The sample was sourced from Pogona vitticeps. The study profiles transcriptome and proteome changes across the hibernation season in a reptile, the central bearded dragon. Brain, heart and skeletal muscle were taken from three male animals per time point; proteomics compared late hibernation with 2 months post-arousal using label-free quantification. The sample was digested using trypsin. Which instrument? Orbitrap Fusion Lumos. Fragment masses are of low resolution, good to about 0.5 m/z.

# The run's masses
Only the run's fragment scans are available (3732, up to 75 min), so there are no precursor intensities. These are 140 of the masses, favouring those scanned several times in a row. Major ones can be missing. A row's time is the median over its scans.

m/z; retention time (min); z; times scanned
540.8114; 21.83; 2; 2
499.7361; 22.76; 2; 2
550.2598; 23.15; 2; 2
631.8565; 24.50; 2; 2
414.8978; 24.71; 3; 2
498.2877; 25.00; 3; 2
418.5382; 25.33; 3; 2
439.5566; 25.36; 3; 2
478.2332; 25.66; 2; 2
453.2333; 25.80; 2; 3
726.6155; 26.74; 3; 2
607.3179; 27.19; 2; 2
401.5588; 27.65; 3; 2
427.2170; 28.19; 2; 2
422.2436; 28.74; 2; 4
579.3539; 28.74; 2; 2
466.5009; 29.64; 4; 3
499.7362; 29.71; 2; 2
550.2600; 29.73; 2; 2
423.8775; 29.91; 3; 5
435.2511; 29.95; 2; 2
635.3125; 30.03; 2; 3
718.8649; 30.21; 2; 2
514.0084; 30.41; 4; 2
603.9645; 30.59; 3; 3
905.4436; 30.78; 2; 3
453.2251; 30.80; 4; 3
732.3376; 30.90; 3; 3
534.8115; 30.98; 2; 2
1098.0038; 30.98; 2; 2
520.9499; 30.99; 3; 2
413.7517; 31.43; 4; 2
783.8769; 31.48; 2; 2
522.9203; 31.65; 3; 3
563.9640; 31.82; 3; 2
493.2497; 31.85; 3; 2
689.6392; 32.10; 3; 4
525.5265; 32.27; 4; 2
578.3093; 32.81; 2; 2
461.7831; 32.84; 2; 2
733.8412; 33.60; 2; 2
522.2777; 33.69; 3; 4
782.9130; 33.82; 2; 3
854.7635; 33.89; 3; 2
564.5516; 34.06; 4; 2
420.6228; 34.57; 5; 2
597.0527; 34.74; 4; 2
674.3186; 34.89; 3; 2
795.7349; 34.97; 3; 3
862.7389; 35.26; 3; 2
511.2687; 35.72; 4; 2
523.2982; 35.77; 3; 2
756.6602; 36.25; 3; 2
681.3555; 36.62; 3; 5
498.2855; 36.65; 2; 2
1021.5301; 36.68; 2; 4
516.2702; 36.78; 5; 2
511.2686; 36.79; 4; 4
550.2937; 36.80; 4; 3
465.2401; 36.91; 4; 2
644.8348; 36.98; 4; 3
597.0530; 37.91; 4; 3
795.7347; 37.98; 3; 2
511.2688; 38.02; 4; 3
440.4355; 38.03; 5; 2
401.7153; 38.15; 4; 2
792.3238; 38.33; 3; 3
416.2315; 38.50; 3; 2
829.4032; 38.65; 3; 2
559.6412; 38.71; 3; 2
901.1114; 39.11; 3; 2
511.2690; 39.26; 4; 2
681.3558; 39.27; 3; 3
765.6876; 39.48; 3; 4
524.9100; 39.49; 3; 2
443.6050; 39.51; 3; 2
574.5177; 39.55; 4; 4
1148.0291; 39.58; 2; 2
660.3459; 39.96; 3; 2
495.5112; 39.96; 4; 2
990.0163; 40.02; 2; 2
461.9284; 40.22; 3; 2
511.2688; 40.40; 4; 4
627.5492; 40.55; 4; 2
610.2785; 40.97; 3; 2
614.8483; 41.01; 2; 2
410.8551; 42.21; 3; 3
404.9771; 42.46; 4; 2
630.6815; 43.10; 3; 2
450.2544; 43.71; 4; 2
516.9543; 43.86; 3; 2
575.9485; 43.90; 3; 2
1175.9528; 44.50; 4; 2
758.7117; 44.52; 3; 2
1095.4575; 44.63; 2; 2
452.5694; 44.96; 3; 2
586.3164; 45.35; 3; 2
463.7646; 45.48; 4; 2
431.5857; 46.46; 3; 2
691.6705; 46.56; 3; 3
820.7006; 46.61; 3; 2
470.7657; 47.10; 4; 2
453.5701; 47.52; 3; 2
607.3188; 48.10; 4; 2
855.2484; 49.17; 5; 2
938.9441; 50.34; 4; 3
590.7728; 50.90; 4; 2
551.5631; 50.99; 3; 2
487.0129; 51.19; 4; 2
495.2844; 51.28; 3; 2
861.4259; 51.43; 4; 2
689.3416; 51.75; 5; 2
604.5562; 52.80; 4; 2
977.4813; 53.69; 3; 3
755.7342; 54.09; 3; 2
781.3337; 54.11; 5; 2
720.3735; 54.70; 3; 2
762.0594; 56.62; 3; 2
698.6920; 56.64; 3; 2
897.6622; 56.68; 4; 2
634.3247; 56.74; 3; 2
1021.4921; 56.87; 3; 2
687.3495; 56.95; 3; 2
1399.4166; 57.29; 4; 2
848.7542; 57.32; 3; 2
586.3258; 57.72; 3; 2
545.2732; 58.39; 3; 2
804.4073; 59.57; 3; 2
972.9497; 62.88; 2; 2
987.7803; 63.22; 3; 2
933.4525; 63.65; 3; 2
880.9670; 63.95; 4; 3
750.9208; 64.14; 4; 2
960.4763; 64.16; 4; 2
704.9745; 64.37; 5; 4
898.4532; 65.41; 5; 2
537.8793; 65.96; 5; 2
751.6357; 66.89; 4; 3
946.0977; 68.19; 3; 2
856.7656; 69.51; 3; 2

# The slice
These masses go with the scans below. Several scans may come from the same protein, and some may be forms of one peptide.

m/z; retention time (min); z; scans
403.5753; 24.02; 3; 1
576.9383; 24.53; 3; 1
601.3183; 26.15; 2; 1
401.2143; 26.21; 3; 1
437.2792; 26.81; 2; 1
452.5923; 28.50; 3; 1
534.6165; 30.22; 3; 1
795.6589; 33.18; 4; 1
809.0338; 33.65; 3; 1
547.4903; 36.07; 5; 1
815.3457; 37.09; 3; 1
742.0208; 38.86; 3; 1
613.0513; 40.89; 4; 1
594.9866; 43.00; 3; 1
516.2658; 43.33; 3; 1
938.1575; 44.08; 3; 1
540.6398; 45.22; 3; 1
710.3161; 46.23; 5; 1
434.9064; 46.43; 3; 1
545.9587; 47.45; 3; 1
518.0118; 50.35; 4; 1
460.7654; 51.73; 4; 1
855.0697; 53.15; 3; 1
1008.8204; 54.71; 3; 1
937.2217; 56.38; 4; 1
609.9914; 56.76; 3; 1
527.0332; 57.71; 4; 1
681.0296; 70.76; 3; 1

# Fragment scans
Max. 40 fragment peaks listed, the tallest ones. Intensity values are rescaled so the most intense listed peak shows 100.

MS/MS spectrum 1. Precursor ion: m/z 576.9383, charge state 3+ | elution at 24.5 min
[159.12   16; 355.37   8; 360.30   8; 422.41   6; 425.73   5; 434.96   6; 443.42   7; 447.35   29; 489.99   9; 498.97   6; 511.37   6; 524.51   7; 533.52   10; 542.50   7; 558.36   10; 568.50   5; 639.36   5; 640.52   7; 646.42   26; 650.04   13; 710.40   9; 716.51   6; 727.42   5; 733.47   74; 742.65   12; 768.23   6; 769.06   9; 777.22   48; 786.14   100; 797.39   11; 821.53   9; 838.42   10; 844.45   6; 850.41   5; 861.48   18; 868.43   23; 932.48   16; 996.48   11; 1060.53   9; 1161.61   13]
Assignment: SASGQHTQAQSAQSGQR, probability 99%
Protein: Synapsin-1 (SYN1, A0A6J0TY68)
Annotation:
b2: 159.12
y3: 360.30
y8-H2O 2+: 422.41
b9-H2O 2+: 425.73
b9 2+: 434.96
y4: 447.35
b10 2+: 498.97
y15 3+: 524.51
b11-H2O 2+: 533.52
b11 2+: 542.50
y5-NH3: 558.36
y6: 646.42
y12 2+: 650.04
y7-NH3: 716.51
y7: 733.47
y14 2+: 742.65
b16-H2O 2+: 769.06
y15 2+: 786.14
b8: 797.39
y16 2+: 821.53
y8-NH3: 844.45
b9-H2O: 850.41
y8: 861.48
b9: 868.43
y9: 932.48
b10: 996.48
y10: 1060.53
y11: 1161.61

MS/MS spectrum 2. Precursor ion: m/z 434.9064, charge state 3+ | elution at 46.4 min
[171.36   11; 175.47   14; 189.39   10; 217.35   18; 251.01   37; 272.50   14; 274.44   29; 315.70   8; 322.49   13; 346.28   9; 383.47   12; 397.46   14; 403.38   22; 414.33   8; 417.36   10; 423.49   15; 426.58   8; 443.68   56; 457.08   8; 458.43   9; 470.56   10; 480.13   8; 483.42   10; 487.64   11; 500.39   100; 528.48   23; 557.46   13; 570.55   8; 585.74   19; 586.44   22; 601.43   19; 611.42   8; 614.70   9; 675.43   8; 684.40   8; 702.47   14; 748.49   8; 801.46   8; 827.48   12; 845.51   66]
Assignment: TDLKPFTPEVR, probability 99%
Protein: Microtubule-associated protein 1A isoform X1 (MAP1A, A0ABM5EWX5)
Annotation:
y4 2+: 251.01
y2: 274.44
y3: 403.38
y7-H2O 2+: 414.33
y7 2+: 423.49
b4: 458.43
y8 2+: 487.64
y4: 500.39
y5 or y10 2+: 601.43
b6-H2O: 684.40
b6: 702.47
y6: 748.49
y7: 845.51

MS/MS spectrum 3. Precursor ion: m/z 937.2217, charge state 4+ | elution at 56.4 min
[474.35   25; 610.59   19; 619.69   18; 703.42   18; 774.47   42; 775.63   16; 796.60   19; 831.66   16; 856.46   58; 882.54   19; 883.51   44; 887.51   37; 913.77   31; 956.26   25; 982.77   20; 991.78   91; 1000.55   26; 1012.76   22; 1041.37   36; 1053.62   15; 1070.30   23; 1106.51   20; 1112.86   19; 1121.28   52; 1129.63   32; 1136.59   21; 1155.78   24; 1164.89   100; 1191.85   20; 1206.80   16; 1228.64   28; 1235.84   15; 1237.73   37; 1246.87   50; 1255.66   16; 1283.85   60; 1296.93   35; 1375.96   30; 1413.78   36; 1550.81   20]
Assignment: (+42.01)-SKGPSVGIDLGTTYSC(+57.02)VGVFQHGKVEIIANDQGNR, probability 98%
Protein: a variant or close relative of Heat shock cognate 71 kDa protein-like (LOC110089618, A0A6J0VCT5)
Annotation:
y4: 474.35
y6: 703.42
y7: 774.47
y7 isotope: 775.63
b9: 883.51
y8: 887.51
y16 2+: 913.77
y18-H2O 2+: 982.77
y18 2+: 991.78
y9: 1000.55
y19 2+: 1041.37
b11: 1053.62
y20 2+: 1121.28
y10: 1129.63
b12-H2O: 1136.59
y21-H2O 2+: 1155.78
y21 2+: 1164.89
y11: 1228.64
b13-H2O: 1237.73
b13: 1255.66
y23 2+: 1296.93
y25 2+: 1375.96
y13: 1413.78
y14: 1550.81

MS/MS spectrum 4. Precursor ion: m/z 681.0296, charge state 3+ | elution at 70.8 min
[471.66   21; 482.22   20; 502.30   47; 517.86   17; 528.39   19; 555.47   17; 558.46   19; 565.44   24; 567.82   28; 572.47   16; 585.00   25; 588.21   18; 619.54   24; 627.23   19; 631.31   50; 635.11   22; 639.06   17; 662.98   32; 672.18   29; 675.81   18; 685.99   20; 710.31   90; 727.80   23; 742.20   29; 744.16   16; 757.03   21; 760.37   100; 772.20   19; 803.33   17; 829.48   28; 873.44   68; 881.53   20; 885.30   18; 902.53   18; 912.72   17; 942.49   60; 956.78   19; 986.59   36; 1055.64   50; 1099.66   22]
Assignment: VAMGAAQEALLLLEEGAAQR, probability 90%
Protein: Microtubule-associated protein 1A isoform X1 (MAP1A, A0ABM5EWX5)
Annotation:
y5: 502.30
b11 2+: 528.39
b12 2+: 585.00
y6: 631.31
y7: 760.37
b9: 829.48
y8: 873.44
b10: 942.49
y9: 986.59
b11: 1055.64
y10: 1099.66

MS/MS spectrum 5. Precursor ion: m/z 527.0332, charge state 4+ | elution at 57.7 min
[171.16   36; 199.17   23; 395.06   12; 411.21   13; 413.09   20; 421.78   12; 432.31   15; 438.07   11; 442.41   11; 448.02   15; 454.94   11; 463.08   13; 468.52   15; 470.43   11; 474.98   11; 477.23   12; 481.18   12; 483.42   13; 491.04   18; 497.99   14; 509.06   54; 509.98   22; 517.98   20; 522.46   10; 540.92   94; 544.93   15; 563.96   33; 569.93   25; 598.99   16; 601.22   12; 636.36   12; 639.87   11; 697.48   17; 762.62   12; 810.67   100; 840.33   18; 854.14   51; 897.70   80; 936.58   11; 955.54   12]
Assignment: VVLSSPEDLTKDFEELKR, probability 99%
Protein: Microtubule-associated protein 1A isoform X1 (MAP1A, A0ABM5EWX5)
Annotation:
a2: 171.16
b2: 199.17
y6 2+: 411.21
y13 3+: 540.92
y14 3+: 569.93
y15 3+: 598.99
y10 2+: 639.87
y11 2+: 697.48
y13 2+: 810.67
y14 2+: 854.14
y15 2+: 897.70
y7: 936.58

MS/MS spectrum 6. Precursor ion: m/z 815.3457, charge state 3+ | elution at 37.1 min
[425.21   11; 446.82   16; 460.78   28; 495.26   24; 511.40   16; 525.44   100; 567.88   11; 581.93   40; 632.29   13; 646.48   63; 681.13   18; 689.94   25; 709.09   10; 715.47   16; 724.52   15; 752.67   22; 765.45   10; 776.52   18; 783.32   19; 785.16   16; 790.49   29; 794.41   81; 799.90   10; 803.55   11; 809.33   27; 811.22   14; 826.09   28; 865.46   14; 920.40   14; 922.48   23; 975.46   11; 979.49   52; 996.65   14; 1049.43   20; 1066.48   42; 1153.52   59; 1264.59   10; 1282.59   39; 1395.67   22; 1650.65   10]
Assignment: AEDHGDASHELESSGGAPSDYGQK, probability 99%
Protein: Microtubule-associated protein 1A isoform X1 (MAP1A, A0ABM5EWX5)
Annotation:
a4: 425.21
b9 2+: 460.78
y4: 495.26
b10 2+: 525.44
b11 2+: 581.93
b12 2+: 646.48
b13 2+: 689.94
b14-H2O 2+: 724.52
b8: 783.32
b16 2+: 790.49
y7: 794.41
precursor-H2O 3+: 809.33
b17 2+: 826.09
y8: 865.46
b9: 920.40
y9: 922.48
b20 2+: 975.46
y10: 979.49
y20 2+: 996.65
b10: 1049.43
y11: 1066.48
y12: 1153.52
y13-H2O: 1264.59
y13: 1282.59
y14: 1395.67
b17: 1650.65

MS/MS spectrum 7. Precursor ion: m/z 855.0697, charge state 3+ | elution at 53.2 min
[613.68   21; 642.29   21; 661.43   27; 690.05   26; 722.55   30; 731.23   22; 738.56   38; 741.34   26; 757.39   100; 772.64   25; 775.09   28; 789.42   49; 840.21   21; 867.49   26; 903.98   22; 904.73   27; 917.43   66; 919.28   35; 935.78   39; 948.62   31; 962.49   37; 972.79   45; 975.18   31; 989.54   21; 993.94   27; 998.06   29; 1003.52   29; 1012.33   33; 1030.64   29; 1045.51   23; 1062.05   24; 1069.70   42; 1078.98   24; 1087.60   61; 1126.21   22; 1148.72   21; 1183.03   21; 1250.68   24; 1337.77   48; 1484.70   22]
Assignment: QRGWNDPPQFSYGLQQC(+57.02)QTPR, probability 99%
Protein: Steroid receptor RNA activator 1 (SRA1, A0A6J0U348)
Annotation:
b10 2+: 613.68
b5: 642.29
y5: 661.43
b6: 757.39
y6: 789.42
y15 2+: 903.98
y7: 917.43
y8: 1030.64
y9: 1087.60
y10: 1250.68
y11: 1337.77
y12: 1484.70

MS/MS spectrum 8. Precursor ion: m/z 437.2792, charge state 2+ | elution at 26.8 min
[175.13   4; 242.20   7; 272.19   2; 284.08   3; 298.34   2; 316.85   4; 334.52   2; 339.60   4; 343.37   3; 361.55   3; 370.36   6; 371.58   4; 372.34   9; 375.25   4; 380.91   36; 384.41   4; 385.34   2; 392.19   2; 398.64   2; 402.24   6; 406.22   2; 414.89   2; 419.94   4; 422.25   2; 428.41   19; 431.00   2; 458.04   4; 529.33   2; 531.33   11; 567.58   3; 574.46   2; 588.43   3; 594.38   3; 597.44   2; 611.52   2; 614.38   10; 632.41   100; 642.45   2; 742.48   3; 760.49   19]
Assignment: IKTEKVR, probability 98%
Protein: Microtubule-associated protein 1A isoform X1 (MAP1A, A0ABM5EWX5)
Annotation:
y1: 175.13
b2: 242.20
b3: 343.37
y6 2+: 380.91
y3: 402.24
precursor-H2O 2+: 428.41
y4: 531.33
y5-H2O: 614.38
y5: 632.41
y6-H2O: 742.48
y6: 760.49

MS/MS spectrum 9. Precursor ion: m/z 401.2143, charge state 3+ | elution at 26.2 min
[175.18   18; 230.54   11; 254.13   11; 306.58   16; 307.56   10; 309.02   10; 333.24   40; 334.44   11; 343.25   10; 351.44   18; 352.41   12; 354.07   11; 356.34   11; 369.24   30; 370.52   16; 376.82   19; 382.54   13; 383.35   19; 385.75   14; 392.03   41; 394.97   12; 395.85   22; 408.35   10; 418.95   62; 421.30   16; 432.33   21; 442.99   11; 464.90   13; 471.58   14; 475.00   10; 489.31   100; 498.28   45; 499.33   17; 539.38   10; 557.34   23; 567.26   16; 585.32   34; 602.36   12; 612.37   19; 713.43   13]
Assignment: RPDESKGVASR, probability 99%
Protein: Gephyrin isoform X1 (GPHN, A0ABM5F9V6)
Annotation:
y1: 175.18
b2: 254.13
y3: 333.24
b3: 369.24
b7-H2O 2+: 376.82
b7 2+: 385.75
y4: 432.33
y9 2+: 475.00
y5: 489.31
b4: 498.28
b4 isotope: 499.33
b5-H2O: 567.26
b5: 585.32
b6: 713.43

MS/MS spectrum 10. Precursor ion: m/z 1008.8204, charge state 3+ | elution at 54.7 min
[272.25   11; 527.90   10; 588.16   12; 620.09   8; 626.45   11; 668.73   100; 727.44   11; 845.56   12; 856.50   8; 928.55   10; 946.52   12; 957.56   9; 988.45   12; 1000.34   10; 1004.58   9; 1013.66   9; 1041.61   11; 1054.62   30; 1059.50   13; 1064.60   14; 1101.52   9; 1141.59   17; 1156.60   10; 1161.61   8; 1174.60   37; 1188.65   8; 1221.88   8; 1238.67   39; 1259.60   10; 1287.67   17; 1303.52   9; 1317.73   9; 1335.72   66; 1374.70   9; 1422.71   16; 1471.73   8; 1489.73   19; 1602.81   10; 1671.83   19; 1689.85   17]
Assignment: SVYHTQETLDISDLSPPSPTETPQEPR, probability 99%
Protein: Microtubule-associated protein 1A isoform X1 (MAP1A, A0ABM5EWX5)
Annotation:
y2: 272.25
y9 2+: 527.90
b10 2+ or b5: 588.16
y11 2+: 620.09
y5: 626.45
y12 2+: 668.73
y6: 727.44
b15 2+ or b7: 845.56
y7: 856.50
b8-H2O: 928.55
b8: 946.52
y8: 957.56
b9-H2O: 1041.61
y9: 1054.62
b9: 1059.50
y10: 1141.59
b10-H2O: 1156.60
b10: 1174.60
y11: 1238.67
a11: 1259.60
b11: 1287.67
y12-H2O: 1317.73
y12: 1335.72
b12: 1374.70
y13: 1422.71
b13-H2O: 1471.73
b13: 1489.73
b14: 1602.81
b15-H2O: 1671.83
b15: 1689.85

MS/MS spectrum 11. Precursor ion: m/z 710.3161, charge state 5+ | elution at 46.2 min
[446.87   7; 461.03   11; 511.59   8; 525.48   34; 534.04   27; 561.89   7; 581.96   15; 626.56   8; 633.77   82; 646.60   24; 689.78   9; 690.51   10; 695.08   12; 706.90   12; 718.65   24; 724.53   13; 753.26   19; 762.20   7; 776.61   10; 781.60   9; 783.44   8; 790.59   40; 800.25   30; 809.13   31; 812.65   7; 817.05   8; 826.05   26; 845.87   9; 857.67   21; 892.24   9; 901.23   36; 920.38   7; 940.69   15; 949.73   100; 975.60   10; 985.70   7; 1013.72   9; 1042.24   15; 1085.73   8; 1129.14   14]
Compared with scan 6, the neutral mass is about 1103.53 Da heavier. The peaks in common include scan 6's b8, b9, b9 2+, b10 2+, b11 2+, b12 2+, b16 2+ and b17 2+.
Assignment: AEDHGDASHELESSGGAPSDYGQKFLC(+57.02)DRQQR, probability 99%
Protein: Microtubule-associated protein 1A isoform X1 (MAP1A, A0ABM5EWX5)
Annotation:
b9 2+: 461.03
b10 2+: 525.48
y8 2+: 561.89
b11 2+: 581.96
b12 2+: 646.60
b13 2+ or y10 2+: 689.78
y18 3+: 695.08
precursor-H2O 5+: 706.90
y20 3+: 753.26
b15 2+: 762.20
b16-H2O 2+: 781.60
b8: 783.44
b16 2+: 790.59
y12 2+: 800.25
b17-H2O 2+: 817.05
b17 2+: 826.05
y13 2+: 857.67
y14 2+: 901.23
b9: 920.38
b27 3+ or y15 2+: 949.73
y7 or b20 2+: 975.60
y17 2+ or y27 3+: 1013.72
y18 2+: 1042.24
y19 2+ or b22 2+: 1085.73
y20 2+: 1129.14

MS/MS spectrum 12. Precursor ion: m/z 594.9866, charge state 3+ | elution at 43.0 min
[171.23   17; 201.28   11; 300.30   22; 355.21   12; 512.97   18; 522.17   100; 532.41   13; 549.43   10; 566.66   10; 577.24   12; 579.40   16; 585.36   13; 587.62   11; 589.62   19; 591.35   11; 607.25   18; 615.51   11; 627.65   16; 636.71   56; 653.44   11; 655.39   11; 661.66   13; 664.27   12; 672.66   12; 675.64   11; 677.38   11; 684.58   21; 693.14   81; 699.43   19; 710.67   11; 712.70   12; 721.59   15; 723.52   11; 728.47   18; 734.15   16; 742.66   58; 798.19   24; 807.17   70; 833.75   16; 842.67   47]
Assignment: VAEVLNDPESIERRR, probability 99%
Protein: Kinesin light chain (KLC1, A0A6J0UV87)
Annotation:
b2: 171.23
b3: 300.30
y8 2+: 522.17
y9 2+: 579.40
y10 2+: 636.71
y11 2+: 693.14
y12 2+: 742.66
y13 2+: 807.17
y14 2+: 842.67

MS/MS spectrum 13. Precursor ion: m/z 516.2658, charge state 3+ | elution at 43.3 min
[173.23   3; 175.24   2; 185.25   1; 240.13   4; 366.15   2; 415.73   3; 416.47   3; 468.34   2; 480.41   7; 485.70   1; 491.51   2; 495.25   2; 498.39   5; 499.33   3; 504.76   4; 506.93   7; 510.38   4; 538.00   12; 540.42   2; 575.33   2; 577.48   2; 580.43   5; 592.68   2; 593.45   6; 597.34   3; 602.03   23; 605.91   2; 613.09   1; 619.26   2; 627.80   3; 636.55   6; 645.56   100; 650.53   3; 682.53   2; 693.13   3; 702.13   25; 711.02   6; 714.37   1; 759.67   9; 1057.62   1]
Assignment: GSLSQDEVRAESIR, probability 99%
Protein: Synapsin-1 (SYN1, A0A6J0TY68)
Annotation:
b3-H2O: 240.13
y7 2+: 415.73
y8 2+: 480.41
precursor-H2O 3+: 510.38
y9 2+: 538.00
y5: 575.33
y10 2+: 602.03
y11 2+: 645.56
y12 2+: 702.13

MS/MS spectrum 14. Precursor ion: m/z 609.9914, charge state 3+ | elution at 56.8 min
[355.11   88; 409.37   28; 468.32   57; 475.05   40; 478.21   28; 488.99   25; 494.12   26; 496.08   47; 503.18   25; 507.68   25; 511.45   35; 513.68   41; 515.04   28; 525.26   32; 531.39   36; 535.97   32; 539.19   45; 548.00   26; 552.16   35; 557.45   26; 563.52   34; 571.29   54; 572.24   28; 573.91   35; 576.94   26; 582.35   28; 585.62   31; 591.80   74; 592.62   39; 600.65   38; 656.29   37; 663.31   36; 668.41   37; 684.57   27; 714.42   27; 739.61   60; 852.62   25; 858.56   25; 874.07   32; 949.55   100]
Assignment: SQSLTNTFPLAEAPVPR, probability 90%
Protein: Synapsin-1 (SYN1, A0A6J0TY68)
Annotation:
y4: 468.32
b9 2+: 488.99
y12 2+: 656.29
y6: 668.41
b7-H2O: 714.42
y8: 852.62
y9: 949.55

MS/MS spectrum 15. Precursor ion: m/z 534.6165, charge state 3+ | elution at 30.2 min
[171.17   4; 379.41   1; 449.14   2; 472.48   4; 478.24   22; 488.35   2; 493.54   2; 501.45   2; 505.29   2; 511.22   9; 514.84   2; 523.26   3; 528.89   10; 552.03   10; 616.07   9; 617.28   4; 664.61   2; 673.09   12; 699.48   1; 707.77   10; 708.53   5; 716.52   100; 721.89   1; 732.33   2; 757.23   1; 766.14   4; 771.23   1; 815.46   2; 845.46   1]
Assignment: AVSNKTRIDEANQR, probability 99%
Protein: Multifunctional fusion protein (SNAP25, A0A6J0UT97)
Annotation:
b2: 171.17
y11 3+: 449.14
y12 3+: 478.24
y4: 488.35
b9 2+: 493.54
y13 3+: 511.22
precursor-H2O 3+: 528.89
y9 2+: 552.03
y10 2+: 616.07
y11 2+: 673.09
y12-H2O 2+ or y12-NH3 2+: 707.77
y12 2+: 716.52
y13 2+: 766.14
y7: 845.46

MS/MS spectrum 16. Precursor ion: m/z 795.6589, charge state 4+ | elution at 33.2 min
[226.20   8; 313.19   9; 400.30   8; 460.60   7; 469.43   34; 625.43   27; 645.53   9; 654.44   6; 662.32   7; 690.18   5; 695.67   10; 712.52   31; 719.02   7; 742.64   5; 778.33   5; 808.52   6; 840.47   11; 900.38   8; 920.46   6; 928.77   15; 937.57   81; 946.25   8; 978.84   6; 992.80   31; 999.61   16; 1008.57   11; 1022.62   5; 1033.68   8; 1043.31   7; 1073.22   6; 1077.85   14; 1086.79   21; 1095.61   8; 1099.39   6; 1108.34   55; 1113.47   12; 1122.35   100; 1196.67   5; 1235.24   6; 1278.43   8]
Assignment: LAGQRQPGPGAQQPRQQGQTSAPQSPQPQR, probability 99%
Protein: Synapsin-1 (SYN1, A0A6J0TY68)
Annotation:
y5 2+: 313.19
y3: 400.30
y8 2+: 469.43
y5: 625.43
b13 2+: 645.53
b6: 654.44
y6: 712.52
b8: 808.52
y7: 840.47
b17 2+: 900.38
y8-NH3: 920.46
b18 2+: 928.77
y8: 937.57
y17 2+: 946.25
b19 2+: 992.80
y28 3+: 999.61
y9: 1008.57
b11: 1033.68
b20 2+: 1043.31
b21-H2O 2+: 1077.85
b21 2+: 1086.79
y10: 1095.61
b22-H2O 2+ or b22-NH3 2+: 1113.47
b22 2+: 1122.35
y11: 1196.67
b25 2+: 1278.43

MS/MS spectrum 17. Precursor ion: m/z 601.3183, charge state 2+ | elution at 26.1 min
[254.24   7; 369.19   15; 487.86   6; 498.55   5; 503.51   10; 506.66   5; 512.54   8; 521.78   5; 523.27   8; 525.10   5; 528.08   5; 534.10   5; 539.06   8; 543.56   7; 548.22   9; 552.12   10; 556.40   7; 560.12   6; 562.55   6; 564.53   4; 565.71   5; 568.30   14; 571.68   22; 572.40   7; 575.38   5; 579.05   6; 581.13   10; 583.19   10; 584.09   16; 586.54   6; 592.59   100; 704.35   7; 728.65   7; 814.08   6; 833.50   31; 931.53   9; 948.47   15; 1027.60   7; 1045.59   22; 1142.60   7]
Assignment: RPDESKGVASR, probability 99%
Protein: Gephyrin isoform X1 (GPHN, A0ABM5F9V6)
Annotation:
b2: 254.24
b3: 369.19
y10 2+: 523.27
b5-NH3: 568.30
precursor-H2O 2+: 592.59
y7: 704.35
y8: 833.50
y9-NH3: 931.53
y9: 948.47
y10: 1045.59

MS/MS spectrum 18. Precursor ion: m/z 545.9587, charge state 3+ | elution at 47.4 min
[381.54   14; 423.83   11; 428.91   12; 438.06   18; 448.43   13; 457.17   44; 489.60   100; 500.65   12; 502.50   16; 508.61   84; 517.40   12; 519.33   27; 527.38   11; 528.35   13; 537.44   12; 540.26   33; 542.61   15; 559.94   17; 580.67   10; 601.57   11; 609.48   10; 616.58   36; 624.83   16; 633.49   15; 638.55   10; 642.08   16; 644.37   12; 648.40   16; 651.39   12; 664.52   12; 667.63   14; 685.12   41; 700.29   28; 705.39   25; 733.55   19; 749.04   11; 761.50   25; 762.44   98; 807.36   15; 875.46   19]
Assignment: LGPHLDKLGGEALC(+57.02)R, probability 99%
Protein: Hemoglobin subunit alpha-D-like (LOC140702511, A0ABM5EZL1) (or a close relative)
Annotation:
b7 2+ or y7 2+: 381.54
b8 2+: 438.06
y3: 448.43
y12 3+: 457.17
y13 3+: 489.60
y9 2+: 502.50
y14 3+: 508.61
y4: 519.33
precursor-H2O 3+: 540.26
y11 2+: 616.58
b6: 633.49
y5: 648.40
b13 2+: 651.39
y12 2+: 685.12
y6: 705.39
y13 2+: 733.55
b7: 761.50
y7: 762.44
y8: 875.46

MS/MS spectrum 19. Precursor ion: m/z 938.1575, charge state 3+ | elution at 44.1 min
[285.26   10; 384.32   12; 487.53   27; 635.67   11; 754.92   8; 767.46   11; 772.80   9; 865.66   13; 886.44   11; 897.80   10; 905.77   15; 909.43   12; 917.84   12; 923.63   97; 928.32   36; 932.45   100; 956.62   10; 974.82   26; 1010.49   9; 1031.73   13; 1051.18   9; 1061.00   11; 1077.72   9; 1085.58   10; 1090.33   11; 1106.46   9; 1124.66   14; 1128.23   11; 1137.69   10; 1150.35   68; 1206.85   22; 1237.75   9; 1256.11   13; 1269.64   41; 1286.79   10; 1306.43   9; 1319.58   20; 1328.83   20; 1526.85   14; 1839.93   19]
Assignment: GVQVLPRDTASLSTTPSESPRAQATSR, probability 99%
Protein: Gephyrin isoform X1 (GPHN, A0ABM5F9V6)
Annotation:
b3: 285.26
b4: 384.32
y9 2+: 487.53
b15-H2O 2+: 754.92
y22 3+: 772.80
b8: 865.66
y8: 886.44
y18 2+: 923.63
precursor-H2O 3+: 932.45
y9-NH3: 956.62
y19 2+: 974.82
y10-NH3: 1085.58
b11: 1124.66
b12: 1237.75
y12-NH3: 1269.64
y12: 1286.79
b26 2+ or y25-H2O 2+: 1319.58
y25 2+: 1328.83
b15: 1526.85
b18: 1839.93

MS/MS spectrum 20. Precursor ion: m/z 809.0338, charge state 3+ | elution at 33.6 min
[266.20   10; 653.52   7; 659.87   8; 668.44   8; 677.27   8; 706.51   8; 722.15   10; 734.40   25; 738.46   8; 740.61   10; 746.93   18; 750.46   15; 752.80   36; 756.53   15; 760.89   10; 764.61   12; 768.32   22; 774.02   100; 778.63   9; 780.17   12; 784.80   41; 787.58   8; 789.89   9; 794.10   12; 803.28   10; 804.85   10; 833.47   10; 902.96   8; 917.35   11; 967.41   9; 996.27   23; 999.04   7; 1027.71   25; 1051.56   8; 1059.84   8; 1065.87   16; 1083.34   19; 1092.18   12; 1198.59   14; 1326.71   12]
Assignment: unidentified

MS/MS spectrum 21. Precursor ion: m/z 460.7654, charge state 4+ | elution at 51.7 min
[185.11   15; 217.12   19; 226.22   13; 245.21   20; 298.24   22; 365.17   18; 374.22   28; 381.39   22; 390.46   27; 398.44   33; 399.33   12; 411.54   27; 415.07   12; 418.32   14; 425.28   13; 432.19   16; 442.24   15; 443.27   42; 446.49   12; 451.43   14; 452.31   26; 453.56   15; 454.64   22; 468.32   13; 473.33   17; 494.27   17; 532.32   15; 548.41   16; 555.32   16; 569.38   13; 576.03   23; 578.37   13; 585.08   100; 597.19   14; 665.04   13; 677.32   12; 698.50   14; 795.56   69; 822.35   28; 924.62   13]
Assignment: IAILTC(+57.02)PFEPPKPKTK, probability 99%
Protein: T-complex protein 1 subunit epsilon (CCT5, A0A6J0V848)
Annotation:
b2: 185.11
b3: 298.24
y7 2+: 398.44
y11 3+: 443.27
y4: 473.33
b5-H2O: 494.27
y10 2+: 585.08
y11 2+: 665.04
y6: 698.50
y7: 795.56
y8: 924.62

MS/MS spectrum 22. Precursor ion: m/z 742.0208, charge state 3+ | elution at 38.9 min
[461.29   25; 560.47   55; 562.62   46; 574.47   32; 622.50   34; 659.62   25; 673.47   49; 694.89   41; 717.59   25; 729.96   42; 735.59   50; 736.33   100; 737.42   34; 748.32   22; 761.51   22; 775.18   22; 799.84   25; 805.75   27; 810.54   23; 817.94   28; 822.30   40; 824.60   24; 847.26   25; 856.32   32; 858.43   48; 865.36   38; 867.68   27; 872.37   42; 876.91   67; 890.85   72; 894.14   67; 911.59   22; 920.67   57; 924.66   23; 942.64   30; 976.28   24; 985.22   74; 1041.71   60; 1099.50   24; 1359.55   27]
Assignment: AALENDDRSEEEKYTAVQR, probability 99%
Protein: Ataxin-2 isoform X1 (ATXN2, A0ABM5F221)
Annotation:
y9 2+: 562.62
y5: 574.47
y17 3+: 694.89
precursor-H2O 3+: 736.33
y12 2+: 748.32
y13 2+: 805.75
y7: 865.36
b15-H2O 2+: 867.68
y15-H2O 2+ or b16 2+: 911.59
y15 2+: 920.67
y16 2+: 985.22
y17 2+: 1041.71
b12: 1359.55

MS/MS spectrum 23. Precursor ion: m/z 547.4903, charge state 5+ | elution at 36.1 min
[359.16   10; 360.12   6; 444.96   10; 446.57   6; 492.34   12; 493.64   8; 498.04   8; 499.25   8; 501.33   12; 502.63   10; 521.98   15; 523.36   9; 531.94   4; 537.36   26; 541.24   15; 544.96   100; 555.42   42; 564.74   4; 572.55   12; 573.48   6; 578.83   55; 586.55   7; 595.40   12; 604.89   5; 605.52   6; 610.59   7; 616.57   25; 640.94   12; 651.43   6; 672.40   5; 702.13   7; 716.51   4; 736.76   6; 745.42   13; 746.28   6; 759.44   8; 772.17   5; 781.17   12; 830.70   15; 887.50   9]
Assignment: unidentified

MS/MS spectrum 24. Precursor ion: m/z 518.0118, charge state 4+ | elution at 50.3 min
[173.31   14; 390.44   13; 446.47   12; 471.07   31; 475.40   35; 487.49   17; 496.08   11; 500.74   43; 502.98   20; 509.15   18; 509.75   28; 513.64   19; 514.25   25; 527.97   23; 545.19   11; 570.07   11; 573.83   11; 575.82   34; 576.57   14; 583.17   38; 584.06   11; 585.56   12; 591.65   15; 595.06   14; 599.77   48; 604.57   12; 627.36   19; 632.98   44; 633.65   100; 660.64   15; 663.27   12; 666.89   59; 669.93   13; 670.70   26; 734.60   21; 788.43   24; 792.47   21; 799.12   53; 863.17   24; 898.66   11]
Assignment: SKAEEWGVQYVETSAKTR, probability 99%
Protein: small monomeric GTPase (RALB, A0A6J0UKR8)
Annotation:
y8 2+: 446.47
y4: 475.40
y13 3+: 509.15
precursor-H2O 4+: 513.64
y9 2+: 527.97
b5: 545.19
y6: 663.27
y12 2+: 669.93
b7: 788.43
y7: 792.47

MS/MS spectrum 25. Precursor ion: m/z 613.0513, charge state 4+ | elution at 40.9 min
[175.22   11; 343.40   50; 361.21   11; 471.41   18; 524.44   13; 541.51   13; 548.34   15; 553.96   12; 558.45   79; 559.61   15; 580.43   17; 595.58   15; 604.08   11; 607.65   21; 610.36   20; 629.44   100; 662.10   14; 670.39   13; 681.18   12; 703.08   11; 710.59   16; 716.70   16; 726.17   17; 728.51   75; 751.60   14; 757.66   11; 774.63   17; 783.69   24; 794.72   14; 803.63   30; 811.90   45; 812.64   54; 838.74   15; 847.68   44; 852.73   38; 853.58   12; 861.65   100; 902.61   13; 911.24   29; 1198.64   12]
Assignment: SSDAYKKAWGNNQDGVVASQPAR, probability 99%
Protein: Multifunctional fusion protein (SNAP25, A0A6J0UT97)
Annotation:
y1 or b2: 175.22
y3: 343.40
b4: 361.21
y4: 471.41
b5: 524.44
y5: 558.45
y5 isotope: 559.61
y6: 629.44
b12 2+: 662.10
y7-H2O: 710.59
b13 2+: 726.17
y7: 728.51
b14-H2O 2+: 774.63
b14 2+: 783.69
b15 2+: 811.90
b16-H2O 2+: 852.73
b16 2+: 861.65
b17 2+: 911.24

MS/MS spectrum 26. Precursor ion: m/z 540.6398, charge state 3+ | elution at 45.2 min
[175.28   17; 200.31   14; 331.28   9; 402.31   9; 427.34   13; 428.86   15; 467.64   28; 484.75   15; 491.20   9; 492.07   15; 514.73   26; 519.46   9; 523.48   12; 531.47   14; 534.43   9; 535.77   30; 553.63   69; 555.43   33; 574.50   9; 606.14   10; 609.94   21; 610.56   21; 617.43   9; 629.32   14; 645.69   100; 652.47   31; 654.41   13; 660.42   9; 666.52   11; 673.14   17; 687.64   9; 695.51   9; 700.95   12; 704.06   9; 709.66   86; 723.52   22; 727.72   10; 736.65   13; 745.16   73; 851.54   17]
Assignment: MAQAIPRTPVPSPVR, probability 99%
Protein: Synapsin-1 (SYN1, A0A6J0TY68)
Annotation:
y1: 175.28
b3: 331.28
b4: 402.31
y10 2+: 553.63
y5: 555.43
y11 2+: 609.94
y12 2+: 645.69
y6: 654.41
y13 2+: 709.66
b14 2+: 723.52
y14 2+: 745.16
b8-H2O: 851.54

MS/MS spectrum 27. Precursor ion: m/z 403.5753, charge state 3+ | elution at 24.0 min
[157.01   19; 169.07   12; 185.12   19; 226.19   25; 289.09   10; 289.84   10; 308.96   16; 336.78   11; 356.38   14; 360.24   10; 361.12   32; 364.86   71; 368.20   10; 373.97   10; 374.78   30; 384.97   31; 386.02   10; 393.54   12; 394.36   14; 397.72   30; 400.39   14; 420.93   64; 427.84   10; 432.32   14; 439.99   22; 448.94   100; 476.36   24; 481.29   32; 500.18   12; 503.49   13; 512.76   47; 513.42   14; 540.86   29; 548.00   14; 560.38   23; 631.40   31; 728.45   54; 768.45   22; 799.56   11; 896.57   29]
Assignment: SPKPAPAKREK, probability 99%
Protein: Microtubule-associated protein 1A isoform X1 (MAP1A, A0ABM5EWX5)
Annotation:
b2: 185.12
b6 2+: 289.84
y6 2+: 364.86
y10 3+: 374.78
precursor-H2O 3+: 397.72
y7 2+: 400.39
y3: 432.32
y8-H2O 2+: 439.99
y8 2+: 448.94
b5: 481.29
y9 2+: 512.76
y4: 560.38
y5: 631.40
y6: 728.45
y7: 799.56
y8: 896.57

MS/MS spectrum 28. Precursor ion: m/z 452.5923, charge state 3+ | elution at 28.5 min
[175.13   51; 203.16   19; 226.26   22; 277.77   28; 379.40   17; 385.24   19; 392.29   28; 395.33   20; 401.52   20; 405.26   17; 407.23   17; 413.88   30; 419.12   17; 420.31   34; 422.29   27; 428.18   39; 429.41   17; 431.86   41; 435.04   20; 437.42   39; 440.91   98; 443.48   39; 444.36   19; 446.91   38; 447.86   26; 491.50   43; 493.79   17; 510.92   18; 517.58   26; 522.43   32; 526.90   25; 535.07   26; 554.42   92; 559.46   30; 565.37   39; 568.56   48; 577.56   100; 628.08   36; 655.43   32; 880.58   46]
Assignment: TTTATPKTPGPKR, probability 99%
Protein: Microtubule-actin cross-linking factor 1 isoform X1 (MACF1, A0ABM5ETG1)
Annotation:
y1: 175.13
b2: 203.16
y5 2+: 277.77
y7 2+: 392.29
y12 3+: 419.12
y8 2+: 440.91
precursor-H2O 3+: 446.91
y9 2+: 491.50
y10 2+: 526.90
y5: 554.42
y11 2+: 577.56
y12 2+: 628.08
y6: 655.43
y8: 880.58

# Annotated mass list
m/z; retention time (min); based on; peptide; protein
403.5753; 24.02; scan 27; SPKPAPAKREK; MAP1A
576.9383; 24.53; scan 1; SASGQHTQAQSAQSGQR; SYN1
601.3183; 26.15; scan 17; RPDESKGVASR; GPHN
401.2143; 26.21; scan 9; RPDESKGVASR; GPHN
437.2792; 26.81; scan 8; IKTEKVR; MAP1A
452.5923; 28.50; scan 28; TTTATPKTPGPKR; MACF1
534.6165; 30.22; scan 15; AVSNKTRIDEANQR; SNAP25
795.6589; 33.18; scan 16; LAGQRQPGPGAQQPRQQGQTSAPQSPQPQR; SYN1
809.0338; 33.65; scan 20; not assigned; -
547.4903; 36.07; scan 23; not assigned; -
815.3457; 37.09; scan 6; AEDHGDASHELESSGGAPSDYGQK; MAP1A
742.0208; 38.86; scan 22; AALENDDRSEEEKYTAVQR; ATXN2
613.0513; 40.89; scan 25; SSDAYKKAWGNNQDGVVASQPAR; SNAP25
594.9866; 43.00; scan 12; VAEVLNDPESIERRR; KLC1
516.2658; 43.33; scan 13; GSLSQDEVRAESIR; SYN1
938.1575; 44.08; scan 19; GVQVLPRDTASLSTTPSESPRAQATSR; GPHN
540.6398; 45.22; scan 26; MAQAIPRTPVPSPVR; SYN1
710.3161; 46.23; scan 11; AEDHGDASHELESSGGAPSDYGQKFLC(+57.02)DRQQR; MAP1A
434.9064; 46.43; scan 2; TDLKPFTPEVR; MAP1A
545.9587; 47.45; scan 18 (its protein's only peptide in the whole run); LGPHLDKLGGEALC(+57.02)R; Hemoglobin subunit alpha-D-like (A0ABM5EZL1) (or a close relative) (rests on one peptide)
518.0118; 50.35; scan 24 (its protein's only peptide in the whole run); SKAEEWGVQYVETSAKTR; RALB (rests on one peptide)
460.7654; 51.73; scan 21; IAILTC(+57.02)PFEPPKPKTK; CCT5
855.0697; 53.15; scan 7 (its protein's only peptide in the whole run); QRGWNDPPQFSYGLQQC(+57.02)QTPR; SRA1 (rests on one peptide)
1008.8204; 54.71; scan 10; SVYHTQETLDISDLSPPSPTETPQEPR; MAP1A
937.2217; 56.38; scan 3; (+42.01)-SKGPSVGIDLGTTYSC(+57.02)VGVFQHGKVEIIANDQGNR; a variant or close relative of Heat shock cognate 71 kDa protein-like (A0A6J0VCT5)
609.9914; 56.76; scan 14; SQSLTNTFPLAEAPVPR; SYN1
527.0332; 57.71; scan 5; VVLSSPEDLTKDFEELKR; MAP1A
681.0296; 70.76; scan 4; VAMGAAQEALLLLEEGAAQR; MAP1A

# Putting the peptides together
- Scans 1, 13, 14, 16 and 26: 5 peptides of Synapsin-1 (SYN1, A0A6J0TY68). These scans cover residues 416-447, 518-547 and 688-718 of its 730 residues.
- Scans 2, 4, 5, 6, 8, 10, 11 and 27: 8 peptides of Microtubule-associated protein 1A isoform X1 (MAP1A, A0ABM5EWX5). These scans cover residues 673-683, 695-701, 737-754, 1223-1242, 1378-1404, 2692-2723 and 2923-2933 of its 3096 residues.
- Scans 9, 17 and 19: 2 peptides of Gephyrin isoform X1 (GPHN, A0ABM5F9V6). These scans cover residues 368-394 and 408-418 of its 928 residues.
- Scans 15 and 25: 2 peptides of Multifunctional fusion protein (SNAP25, A0A6J0UT97). These scans cover residues 97-119 and 185-198 of its 206 residues.